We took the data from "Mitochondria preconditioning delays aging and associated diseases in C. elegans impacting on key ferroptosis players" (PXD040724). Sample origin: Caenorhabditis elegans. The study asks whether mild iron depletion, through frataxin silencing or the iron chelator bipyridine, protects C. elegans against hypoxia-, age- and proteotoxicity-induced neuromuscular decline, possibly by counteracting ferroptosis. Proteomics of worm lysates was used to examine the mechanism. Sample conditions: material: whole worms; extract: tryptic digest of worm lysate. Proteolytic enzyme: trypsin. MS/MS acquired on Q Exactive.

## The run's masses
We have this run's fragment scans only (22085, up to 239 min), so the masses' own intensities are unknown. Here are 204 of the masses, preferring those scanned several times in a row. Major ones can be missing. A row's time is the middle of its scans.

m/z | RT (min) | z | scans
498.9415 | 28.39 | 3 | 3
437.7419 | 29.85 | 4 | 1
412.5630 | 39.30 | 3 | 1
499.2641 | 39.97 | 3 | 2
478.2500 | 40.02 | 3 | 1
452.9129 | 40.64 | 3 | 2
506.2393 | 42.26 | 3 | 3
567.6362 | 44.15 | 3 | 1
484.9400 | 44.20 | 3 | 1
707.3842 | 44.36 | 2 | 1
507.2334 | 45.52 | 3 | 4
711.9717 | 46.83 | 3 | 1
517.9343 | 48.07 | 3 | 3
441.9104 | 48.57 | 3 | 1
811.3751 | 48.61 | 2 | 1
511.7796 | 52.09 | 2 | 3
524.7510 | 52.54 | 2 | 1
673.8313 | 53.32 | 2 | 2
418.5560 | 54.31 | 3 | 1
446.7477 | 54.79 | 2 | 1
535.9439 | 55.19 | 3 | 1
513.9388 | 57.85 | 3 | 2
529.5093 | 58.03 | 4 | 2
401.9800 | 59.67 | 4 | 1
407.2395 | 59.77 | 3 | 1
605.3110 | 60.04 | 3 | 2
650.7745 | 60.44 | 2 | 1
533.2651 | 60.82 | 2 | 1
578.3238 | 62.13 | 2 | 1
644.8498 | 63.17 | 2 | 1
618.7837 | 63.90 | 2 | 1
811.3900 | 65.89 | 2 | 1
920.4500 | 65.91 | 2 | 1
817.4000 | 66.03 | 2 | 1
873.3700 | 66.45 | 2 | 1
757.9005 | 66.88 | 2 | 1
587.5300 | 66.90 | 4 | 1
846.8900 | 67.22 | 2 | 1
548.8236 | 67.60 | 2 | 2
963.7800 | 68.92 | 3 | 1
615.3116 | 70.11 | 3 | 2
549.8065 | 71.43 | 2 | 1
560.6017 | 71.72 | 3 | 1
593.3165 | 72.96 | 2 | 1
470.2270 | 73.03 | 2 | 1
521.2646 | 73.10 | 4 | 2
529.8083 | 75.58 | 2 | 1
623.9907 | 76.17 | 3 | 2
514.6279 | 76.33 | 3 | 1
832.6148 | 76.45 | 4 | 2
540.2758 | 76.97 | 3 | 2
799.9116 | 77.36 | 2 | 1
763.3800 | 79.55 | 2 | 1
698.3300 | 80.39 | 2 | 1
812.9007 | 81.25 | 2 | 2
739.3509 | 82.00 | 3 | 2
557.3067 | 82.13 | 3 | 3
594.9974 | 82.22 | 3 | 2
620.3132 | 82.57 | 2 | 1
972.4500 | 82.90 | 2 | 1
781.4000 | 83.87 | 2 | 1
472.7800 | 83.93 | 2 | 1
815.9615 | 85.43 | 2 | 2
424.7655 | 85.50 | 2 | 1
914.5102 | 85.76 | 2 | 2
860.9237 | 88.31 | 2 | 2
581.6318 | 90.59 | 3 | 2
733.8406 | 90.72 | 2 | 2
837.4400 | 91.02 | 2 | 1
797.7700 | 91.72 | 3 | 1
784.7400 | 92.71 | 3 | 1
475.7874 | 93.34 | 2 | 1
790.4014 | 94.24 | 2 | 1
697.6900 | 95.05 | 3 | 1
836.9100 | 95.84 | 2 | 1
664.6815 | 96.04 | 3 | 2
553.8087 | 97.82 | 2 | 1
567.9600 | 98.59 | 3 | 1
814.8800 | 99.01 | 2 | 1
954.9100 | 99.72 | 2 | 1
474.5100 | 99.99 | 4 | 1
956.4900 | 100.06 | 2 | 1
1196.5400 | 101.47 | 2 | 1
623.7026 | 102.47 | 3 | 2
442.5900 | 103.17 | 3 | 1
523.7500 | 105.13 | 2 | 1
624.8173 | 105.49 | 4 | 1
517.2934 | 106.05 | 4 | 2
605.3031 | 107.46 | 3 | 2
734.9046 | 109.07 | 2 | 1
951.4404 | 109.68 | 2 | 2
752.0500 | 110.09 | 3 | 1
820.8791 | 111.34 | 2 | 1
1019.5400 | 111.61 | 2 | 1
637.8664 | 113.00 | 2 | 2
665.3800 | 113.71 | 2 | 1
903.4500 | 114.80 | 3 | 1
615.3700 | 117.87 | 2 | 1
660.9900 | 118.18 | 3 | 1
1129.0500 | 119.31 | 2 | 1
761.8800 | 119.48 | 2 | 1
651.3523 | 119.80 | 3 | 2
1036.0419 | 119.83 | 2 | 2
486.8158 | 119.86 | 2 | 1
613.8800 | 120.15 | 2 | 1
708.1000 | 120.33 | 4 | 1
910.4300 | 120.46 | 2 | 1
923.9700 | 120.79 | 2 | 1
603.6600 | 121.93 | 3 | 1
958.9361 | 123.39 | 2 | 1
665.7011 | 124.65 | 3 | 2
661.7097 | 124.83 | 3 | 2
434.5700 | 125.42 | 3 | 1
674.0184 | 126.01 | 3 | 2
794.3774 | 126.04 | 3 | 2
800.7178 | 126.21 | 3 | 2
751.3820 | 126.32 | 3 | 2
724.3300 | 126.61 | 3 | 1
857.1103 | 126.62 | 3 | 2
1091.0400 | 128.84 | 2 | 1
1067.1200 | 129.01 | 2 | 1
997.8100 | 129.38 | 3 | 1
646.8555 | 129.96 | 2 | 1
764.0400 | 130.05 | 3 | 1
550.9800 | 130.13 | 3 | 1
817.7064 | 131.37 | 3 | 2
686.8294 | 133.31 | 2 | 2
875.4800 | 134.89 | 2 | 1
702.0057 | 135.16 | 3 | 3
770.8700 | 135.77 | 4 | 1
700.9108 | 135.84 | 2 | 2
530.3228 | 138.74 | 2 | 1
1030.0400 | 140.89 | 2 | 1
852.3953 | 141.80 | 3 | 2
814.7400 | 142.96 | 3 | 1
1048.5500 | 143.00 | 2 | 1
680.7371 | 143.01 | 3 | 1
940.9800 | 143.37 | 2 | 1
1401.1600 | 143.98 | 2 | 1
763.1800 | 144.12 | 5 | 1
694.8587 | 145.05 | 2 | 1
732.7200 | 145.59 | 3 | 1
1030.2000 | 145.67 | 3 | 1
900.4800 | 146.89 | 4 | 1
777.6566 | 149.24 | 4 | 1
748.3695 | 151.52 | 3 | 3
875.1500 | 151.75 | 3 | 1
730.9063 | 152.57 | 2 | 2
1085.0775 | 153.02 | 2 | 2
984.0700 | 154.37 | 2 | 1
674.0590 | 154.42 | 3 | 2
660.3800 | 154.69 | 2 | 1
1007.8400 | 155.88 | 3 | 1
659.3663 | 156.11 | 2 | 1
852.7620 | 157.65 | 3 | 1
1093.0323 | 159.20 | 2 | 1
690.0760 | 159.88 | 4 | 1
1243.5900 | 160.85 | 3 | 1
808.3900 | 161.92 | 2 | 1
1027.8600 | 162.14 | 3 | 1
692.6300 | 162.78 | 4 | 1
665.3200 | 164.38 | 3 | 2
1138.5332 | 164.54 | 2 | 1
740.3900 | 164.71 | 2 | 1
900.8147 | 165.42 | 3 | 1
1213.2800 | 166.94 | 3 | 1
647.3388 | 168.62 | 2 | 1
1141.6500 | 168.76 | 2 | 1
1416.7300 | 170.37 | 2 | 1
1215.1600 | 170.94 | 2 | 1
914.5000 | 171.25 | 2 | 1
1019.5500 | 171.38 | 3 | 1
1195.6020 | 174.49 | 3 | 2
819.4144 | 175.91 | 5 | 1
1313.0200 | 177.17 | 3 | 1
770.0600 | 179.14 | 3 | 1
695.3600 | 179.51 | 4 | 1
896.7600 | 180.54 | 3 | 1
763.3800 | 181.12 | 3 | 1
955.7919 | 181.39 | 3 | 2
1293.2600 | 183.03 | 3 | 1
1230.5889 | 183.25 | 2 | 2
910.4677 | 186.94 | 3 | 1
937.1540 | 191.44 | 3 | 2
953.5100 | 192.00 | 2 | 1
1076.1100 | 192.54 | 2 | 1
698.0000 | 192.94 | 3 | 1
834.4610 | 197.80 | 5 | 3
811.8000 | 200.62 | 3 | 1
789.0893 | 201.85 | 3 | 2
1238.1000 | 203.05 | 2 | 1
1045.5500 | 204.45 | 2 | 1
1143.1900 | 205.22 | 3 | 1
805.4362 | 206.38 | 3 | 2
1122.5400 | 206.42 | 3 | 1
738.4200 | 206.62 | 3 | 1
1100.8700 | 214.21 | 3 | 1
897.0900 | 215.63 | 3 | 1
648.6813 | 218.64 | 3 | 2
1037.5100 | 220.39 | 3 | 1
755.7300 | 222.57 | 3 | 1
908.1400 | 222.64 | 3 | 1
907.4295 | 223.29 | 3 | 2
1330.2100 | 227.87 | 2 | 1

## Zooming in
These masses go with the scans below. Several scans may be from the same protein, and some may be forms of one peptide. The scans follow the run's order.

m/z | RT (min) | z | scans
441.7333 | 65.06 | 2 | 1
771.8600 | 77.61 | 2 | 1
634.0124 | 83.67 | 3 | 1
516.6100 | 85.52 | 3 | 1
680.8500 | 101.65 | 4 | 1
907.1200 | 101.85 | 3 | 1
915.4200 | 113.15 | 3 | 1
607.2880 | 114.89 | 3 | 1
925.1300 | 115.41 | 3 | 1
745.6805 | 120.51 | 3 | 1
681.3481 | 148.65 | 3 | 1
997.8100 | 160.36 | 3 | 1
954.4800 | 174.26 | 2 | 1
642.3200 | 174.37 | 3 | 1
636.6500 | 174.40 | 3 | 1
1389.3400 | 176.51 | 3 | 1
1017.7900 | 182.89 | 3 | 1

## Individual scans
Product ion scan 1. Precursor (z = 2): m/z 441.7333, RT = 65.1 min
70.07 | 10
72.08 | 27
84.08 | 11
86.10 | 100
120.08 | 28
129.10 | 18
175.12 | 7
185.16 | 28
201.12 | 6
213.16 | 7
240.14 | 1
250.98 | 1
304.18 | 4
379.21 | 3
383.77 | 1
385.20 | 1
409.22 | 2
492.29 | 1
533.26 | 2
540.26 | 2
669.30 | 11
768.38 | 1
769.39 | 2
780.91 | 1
Ranking:
#1 IVEMFSR as its M+1 isotope 0.85
What each peak is:
ion	m/z
imm(V)	72.08
imm(L/I)	86.10
imm(F)	120.08
y1	175.12
a2	185.16
b2	213.16
y3	409.22
y4	540.26
y5	669.30
y6	768.38
y6 iso1	769.39

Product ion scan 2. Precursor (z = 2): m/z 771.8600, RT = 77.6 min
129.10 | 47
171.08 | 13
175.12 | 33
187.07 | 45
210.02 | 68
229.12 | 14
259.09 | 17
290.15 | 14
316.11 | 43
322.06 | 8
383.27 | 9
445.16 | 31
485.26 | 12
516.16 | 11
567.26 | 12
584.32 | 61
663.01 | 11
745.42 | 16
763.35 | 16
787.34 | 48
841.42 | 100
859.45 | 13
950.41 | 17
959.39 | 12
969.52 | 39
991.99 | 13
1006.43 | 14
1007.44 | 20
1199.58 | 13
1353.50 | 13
Ranking:
#1 [Acetyl]-SGEEEKAADFYVR 0.99
What each peak is:
ion	m/z
y1	175.12
b2	187.07
int EE	259.09
b3	316.11
b4	445.16
y8++	485.26
y4	584.32
precursor-NH3++	763.35
y7	841.42
b9	959.39
y8	969.52

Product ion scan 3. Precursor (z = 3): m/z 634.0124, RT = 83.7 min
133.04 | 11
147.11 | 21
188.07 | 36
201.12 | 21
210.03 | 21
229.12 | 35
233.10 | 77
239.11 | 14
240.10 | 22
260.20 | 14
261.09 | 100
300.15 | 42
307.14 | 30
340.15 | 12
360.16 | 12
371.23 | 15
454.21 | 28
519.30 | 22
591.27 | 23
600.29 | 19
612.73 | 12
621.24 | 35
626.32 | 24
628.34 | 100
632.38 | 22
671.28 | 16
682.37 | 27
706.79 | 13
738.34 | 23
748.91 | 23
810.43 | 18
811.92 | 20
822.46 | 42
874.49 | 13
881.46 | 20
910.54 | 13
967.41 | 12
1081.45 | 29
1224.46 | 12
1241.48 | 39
Ranking:
#1 QQFGRPLAQNQLMQLK 0.90
What each peak is:
ion	m/z
y1	147.11
b2-H2O	239.11
b2-NH3	240.10
y2	260.20
b5-H2O++	300.15
y3-NH3	371.23
y4	519.30
b5-NH3	600.29
b11-NH3++	626.32
precursor-NH3+++	628.34
y5	632.38
b12-H2O++	682.37
b7-NH3	810.43
b14-H2O++	811.92
y14++	822.46
b8-NH3	881.46
Further peaks fit a co-eluting peptide: MEVEAVC[Carbamidomethyl]NNDFHFC[Carbamidomethyl]K (3+), giving b2 261.09, y2 307.14, b3 360.16, y3 454.21, y4 591.27, y5 738.34, y7 967.41, y8 1081.45, y9 1241.48

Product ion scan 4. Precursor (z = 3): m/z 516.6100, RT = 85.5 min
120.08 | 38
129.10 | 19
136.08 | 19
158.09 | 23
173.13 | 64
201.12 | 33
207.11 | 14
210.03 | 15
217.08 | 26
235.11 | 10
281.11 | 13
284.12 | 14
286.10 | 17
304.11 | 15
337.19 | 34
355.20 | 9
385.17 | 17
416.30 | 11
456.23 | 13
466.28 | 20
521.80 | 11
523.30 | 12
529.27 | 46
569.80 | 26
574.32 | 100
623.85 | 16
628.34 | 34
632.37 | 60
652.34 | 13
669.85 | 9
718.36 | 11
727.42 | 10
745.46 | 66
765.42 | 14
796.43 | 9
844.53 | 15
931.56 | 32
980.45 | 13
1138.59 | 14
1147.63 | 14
Ranking:
#1 EATVSESVLSELKR 0.90
What each peak is:
ion	m/z
y1-NH3	158.09
int TV-CO	173.13
int TV	201.12
int SE	217.08
b3-H2O	284.12
int SES-H2O	286.10
int SES	304.11
y3	416.30
y8++	466.28
y9-H2O++	521.80
y10++	574.32
y11++	623.85
y5	632.37
y6	745.46
y7	844.53
y8	931.56
y10	1147.63

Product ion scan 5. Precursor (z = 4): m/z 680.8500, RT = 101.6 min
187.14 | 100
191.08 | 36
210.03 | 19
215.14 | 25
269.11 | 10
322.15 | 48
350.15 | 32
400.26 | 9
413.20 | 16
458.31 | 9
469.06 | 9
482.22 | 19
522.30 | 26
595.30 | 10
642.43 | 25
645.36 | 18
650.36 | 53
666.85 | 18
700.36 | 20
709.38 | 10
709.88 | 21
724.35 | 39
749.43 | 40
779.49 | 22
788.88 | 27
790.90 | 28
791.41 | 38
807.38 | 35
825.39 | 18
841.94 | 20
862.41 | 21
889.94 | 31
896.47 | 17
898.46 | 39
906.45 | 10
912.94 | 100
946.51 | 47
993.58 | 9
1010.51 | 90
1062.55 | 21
Ranking:
#1 HMVNLETVNTYEGTHDVHALILGR as its M+1 isotope 0.98
What each peak is:
ion	m/z
b2	269.11
b7++	413.20
y4	458.31
b4	482.22
b5	595.30
y6	642.43
y13-H2O++	700.36
y13++	709.38
y13++ iso1	709.88
b6	724.35
y7	779.49
y14++	790.90
y14++ iso1	791.41
b7-H2O	807.38
b7	825.39
y16-NH3++	889.94
y16++	898.46
b8-H2O	906.45
y9	993.58

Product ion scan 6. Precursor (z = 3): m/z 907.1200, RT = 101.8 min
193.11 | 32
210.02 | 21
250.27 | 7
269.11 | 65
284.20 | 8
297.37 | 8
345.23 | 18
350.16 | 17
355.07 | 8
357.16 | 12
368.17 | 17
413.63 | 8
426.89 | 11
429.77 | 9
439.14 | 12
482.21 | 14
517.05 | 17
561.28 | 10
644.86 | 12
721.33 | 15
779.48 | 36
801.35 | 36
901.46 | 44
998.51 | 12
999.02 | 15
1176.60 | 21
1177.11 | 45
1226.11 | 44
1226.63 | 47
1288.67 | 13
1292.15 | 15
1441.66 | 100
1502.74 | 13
Ranking:
#1 HMVNLETVNTYEGTHDVHALILGR 0.90
What each peak is:
ion	m/z
b2	269.11
int ILG	284.20
y3	345.23
b3-H2O	350.16
b3	368.17
b4	482.21
b10-H2O++	561.28
y12++	644.86
y7	779.48
precursor-NH3+++	901.46
y18++	998.51
y21++	1176.60
y21++ iso1	1177.11
y22++	1226.11

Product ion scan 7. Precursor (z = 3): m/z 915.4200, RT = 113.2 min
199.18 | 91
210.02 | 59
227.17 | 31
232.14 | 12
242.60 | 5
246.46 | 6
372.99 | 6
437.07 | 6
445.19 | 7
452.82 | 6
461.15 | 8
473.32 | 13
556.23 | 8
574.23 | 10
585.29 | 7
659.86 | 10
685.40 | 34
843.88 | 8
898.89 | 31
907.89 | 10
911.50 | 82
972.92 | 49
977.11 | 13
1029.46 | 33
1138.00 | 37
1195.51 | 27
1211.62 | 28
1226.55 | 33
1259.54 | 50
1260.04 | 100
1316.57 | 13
Ranking:
#1 IIEDSEIMQEDDDNWPEPDKIGR 0.90
What each peak is:
ion	m/z
a2	199.18
b2	227.17
y2	232.14
int IEDS	445.19
int EDSE	461.15
y4	473.32
y6	685.40
y15-NH3++	898.89
y8	911.50
y16++	972.92
y17++	1029.46
y10	1211.62
y21++	1259.54
y21++ iso1	1260.04

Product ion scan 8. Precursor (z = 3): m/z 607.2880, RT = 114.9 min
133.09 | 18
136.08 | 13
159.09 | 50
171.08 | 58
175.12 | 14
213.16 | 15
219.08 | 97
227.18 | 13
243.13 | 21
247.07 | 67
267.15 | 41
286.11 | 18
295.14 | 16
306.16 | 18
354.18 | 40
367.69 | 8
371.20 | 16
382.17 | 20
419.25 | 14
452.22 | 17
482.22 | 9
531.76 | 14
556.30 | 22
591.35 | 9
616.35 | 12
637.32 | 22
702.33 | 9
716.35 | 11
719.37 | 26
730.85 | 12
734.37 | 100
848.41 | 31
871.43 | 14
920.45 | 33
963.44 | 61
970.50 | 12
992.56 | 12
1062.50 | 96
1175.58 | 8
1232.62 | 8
Ranking:
#1 DMLGGNGIVDEYHIMR 0.99
What each peak is:
ion	m/z
imm(Y)	136.08
y1	175.12
int IV	213.16
a2	219.08
b2	247.07
int GGNG	286.11
y2	306.16
y3	419.25
y7++	482.22
y8++	531.76
y4	556.30
y5	719.37
y13++	730.85
y6	848.41
y7	963.44
y8	1062.50
y9	1175.58

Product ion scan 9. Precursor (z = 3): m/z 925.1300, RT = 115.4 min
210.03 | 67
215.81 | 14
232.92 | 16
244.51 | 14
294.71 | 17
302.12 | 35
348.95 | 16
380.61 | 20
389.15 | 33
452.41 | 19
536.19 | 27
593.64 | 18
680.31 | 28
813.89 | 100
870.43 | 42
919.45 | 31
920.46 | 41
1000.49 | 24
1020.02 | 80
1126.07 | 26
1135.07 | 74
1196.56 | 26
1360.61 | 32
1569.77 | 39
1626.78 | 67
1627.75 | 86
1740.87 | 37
Ranking:
#1 STMSVQTSLVIGPIYNYGSEDQKQK 0.90
What each peak is:
ion	m/z
b3-H2O	302.12
b4-H2O	389.15
y11++	680.31
y14++	813.89
y15++	870.43
y8	919.45
y18++	1020.02
y20-NH3++	1126.07
y10	1196.56
y13	1569.77
y14	1626.78

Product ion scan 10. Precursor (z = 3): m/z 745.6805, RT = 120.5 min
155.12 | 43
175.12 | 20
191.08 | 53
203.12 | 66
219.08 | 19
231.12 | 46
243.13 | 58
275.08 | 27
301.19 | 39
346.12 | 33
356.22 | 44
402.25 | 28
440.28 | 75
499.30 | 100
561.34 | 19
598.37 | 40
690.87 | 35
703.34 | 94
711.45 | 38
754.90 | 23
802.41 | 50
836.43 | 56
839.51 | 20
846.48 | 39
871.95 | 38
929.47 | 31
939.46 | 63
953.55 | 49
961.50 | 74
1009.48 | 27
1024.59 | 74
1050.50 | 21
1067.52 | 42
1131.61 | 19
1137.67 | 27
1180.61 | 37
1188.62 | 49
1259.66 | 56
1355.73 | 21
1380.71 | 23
Ranking:
#1 SMC[Carbamidomethyl]NAYQSIIQHVGEDINR 0.99
What each peak is:
ion	m/z
y1	175.12
a2	191.08
b2	219.08
int C[Carbamidomethyl]NA	346.12
y3	402.25
y12++	690.87
y6	703.34
y13++	754.90
y7	802.41
y14++	836.43
y15++	871.95
y8	939.46
y9-NH3	1050.50
y9	1067.52
y10	1180.61
y12	1380.71

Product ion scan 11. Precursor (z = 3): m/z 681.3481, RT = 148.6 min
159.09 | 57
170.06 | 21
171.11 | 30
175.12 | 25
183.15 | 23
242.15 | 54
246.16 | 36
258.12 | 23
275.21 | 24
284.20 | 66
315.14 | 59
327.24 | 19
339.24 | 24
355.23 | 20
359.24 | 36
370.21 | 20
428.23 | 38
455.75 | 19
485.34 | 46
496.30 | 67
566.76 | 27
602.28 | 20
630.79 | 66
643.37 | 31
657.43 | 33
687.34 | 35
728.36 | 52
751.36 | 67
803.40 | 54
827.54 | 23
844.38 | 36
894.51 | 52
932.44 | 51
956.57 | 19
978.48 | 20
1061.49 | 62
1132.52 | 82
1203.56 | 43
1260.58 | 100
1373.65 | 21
Ranking:
#1 LGIAWGALGAAEEC[Carbamidomethyl]FHLAR 0.99
What each peak is:
ion	m/z
imm(W)	159.09
b2	171.11
y1	175.12
int GIA	242.15
y2	246.16
int AW	258.12
b3	284.20
int AWG	315.14
a4	327.24
b4	355.23
y3	359.24
int GIAW	428.23
y4	496.30
y9++	566.76
y10++	602.28
y11++	630.79
y5	643.37
y12++	687.34
y14++	751.36
y6	803.40
y7	932.44
y8	1061.49
y9	1132.52
y10	1203.56
y11	1260.58
y12	1373.65

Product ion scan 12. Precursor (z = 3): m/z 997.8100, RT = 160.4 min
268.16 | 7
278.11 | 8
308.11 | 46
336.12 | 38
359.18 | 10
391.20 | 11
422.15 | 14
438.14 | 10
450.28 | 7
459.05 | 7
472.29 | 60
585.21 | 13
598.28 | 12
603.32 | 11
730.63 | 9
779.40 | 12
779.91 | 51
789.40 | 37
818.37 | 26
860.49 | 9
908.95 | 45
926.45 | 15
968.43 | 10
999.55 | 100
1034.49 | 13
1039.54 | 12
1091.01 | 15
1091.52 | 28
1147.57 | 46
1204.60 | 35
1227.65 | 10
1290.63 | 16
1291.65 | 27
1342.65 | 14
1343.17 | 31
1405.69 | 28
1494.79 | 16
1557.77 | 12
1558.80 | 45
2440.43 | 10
Ranking:
#1 FC[Carbamidomethyl]NYLINSYPADKGDSFPIWMPISR 0.90
What each peak is:
ion	m/z
int NY	278.11
b2	308.11
int NYL	391.20
b3	422.15
int C[Carbamidomethyl]NY	438.14
y4	472.29
b4	585.21
y5	603.32
y6	789.40
y16++	908.95
y8	999.55
y19++	1091.01
y19++ iso1	1091.52
y20++	1147.57
y23++	1342.65
y12	1405.69

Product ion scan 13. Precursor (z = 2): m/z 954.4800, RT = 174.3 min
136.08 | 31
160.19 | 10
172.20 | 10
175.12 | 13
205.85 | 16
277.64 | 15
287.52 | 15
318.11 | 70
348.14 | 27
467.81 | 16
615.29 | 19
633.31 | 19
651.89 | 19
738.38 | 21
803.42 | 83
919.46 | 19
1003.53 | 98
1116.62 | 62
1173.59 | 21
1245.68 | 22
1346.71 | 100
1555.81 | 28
Ranking:
#1 MADMLTEISLGLQGC[Carbamidomethyl]LR 0.90
What each peak is:
ion	m/z
y1	175.12
b3	318.11
y5	633.31
y7	803.42
y9	1003.53
y10	1116.62
y12	1346.71

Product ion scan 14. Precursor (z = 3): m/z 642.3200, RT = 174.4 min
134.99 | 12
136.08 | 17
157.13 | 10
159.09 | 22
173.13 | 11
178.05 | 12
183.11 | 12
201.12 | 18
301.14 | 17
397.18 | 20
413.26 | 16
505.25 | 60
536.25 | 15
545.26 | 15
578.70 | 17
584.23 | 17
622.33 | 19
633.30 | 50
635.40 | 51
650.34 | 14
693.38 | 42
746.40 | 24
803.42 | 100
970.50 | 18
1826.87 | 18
Ranking:
#1 MADM[Oxidation]LTEISLGLQGC[Carbamidomethyl]LR as its M+1 isotope 0.55
#2 M[Oxidation]ADMLTEISLGLQGC[Carbamidomethyl]LR as its M+1 isotope 0.35
What each peak is under the best match:
ion	m/z
y4	505.25
y5	633.30
y6	746.40
y7	803.42

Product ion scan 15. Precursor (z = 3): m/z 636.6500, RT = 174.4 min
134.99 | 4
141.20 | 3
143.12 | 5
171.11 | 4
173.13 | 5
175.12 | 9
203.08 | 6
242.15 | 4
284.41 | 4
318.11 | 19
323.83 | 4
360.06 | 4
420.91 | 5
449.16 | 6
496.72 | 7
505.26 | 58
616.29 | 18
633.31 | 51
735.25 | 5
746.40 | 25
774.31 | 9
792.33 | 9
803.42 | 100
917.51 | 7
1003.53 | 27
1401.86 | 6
Same neutral mass as scan 13, in a different charge state and at about the same time. Shared peaks include that scan's b3, y1, y5, y7 and y9.
Ranking:
#1 MADMLTEISLGLQGC[Carbamidomethyl]LR 0.99
What each peak is:
ion	m/z
int LG-CO	143.12
int LG	171.11
y1	175.12
b2	203.08
int LQ	242.15
b3	318.11
b4	449.16
y4	505.26
y5-NH3	616.29
y5	633.31
y6	746.40
b7-H2O	774.31
b7	792.33
y7	803.42
y9	1003.53

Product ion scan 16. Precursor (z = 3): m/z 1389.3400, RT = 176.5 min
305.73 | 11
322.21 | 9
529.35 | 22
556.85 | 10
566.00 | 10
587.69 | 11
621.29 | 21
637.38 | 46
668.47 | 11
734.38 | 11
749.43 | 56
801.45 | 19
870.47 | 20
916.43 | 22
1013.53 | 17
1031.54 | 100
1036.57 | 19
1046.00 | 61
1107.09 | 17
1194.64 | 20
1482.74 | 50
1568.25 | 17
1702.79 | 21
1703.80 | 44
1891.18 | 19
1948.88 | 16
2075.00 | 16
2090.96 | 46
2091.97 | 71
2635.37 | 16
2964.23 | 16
Ranking:
#1 TEKFDPSLIPEMGSMGLLGAPYQGYGC[Carbamidomethyl]AGTSTVGYGLIAR as its M+1 isotope 0.60
What each peak is:
ion	m/z
y5	529.35
b5	621.29
y7	749.43
b9-H2O	1013.53
b9	1031.54
y10	1036.57
y20++	1046.00
y12	1194.64
y15	1482.74
y17	1702.79
y17 iso1	1703.80
b20	2075.00
y20	2090.96
y20 iso1	2091.97

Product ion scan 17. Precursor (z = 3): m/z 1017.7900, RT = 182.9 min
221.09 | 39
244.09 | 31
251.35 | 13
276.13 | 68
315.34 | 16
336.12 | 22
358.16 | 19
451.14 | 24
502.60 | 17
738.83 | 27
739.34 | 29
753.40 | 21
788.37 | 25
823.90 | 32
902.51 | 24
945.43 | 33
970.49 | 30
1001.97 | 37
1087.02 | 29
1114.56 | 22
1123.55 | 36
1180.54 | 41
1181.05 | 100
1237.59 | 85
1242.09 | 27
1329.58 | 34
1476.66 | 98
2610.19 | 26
Ranking:
#1 GYDDQLDELLNEAVFDEDHDEMVIVK 0.90
What each peak is:
ion	m/z
b2	221.09
int DQ	244.09
b3	336.12
int LDE	358.16
b4	451.14
y12++	738.83
y12++ iso1	739.34
y13++	788.37
y14++	823.90
y16++	945.43
y8	970.49
y17++	1001.97
y20++	1180.54
y20++ iso1	1181.05
y11	1329.58
b13	1476.66

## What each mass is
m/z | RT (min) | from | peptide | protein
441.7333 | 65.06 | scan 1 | IVEMFSR as its M+1 isotope | cat-4
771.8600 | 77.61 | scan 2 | [Acetyl]-SGEEEKAADFYVR | mag-1
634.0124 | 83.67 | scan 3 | QQFGRPLAQNQLMQLK | F54D5.7
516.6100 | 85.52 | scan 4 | EATVSESVLSELKR | mag-1
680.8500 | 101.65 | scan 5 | HMVNLETVNTYEGTHDVHALILGR as its M+1 isotope | F54D5.7
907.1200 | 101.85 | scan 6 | HMVNLETVNTYEGTHDVHALILGR | F54D5.7
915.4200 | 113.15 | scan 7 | IIEDSEIMQEDDDNWPEPDKIGR | mag-1
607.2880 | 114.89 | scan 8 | DMLGGNGIVDEYHIMR | F54D5.7
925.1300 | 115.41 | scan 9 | STMSVQTSLVIGPIYNYGSEDQKQK | F54D5.7
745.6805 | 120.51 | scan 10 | SMC[Carbamidomethyl]NAYQSIIQHVGEDINR | cat-4
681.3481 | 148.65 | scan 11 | LGIAWGALGAAEEC[Carbamidomethyl]FHLAR | F54D5.7
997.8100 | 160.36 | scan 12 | FC[Carbamidomethyl]NYLINSYPADKGDSFPIWMPISR | npp-15
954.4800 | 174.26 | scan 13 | MADMLTEISLGLQGC[Carbamidomethyl]LR | F54D5.7
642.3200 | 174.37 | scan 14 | MADM[Oxidation]LTEISLGLQGC[Carbamidomethyl]LR as its M+1 isotope (site uncertain) | F54D5.7
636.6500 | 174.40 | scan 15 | MADMLTEISLGLQGC[Carbamidomethyl]LR | F54D5.7
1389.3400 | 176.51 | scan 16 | TEKFDPSLIPEMGSMGLLGAPYQGYGC[Carbamidomethyl]AGTSTVGYGLIAR as its M+1 isotope (uncertain) | F54D5.7, if the peptide is right
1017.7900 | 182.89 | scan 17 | GYDDQLDELLNEAVFDEDHDEMVIVK | cat-4

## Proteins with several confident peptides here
- Scans 1, 10 and 17: 3 peptides of GTP cyclohydrolase 1 (cat-4, Q19980). These scans cover residues 42-60, 80-105 and 143-149 of its 223 residues.
- Scans 2, 4 and 7: 3 peptides of Protein mago nashi homolog (mag-1, P49029). These scans cover residues 2-14 and 55-91 of its 152 residues.
- Scans 3, 5, 6, 8, 9, 11, 13, 14 and 15: 6 peptides of Probable glutaryl-CoA dehydrogenase, mitochondrial (F54D5.7, Q20772). These scans cover residues 111-135, 269-287, 294-326 and 361-400 of its 409 residues. Scan 16 may belong here too.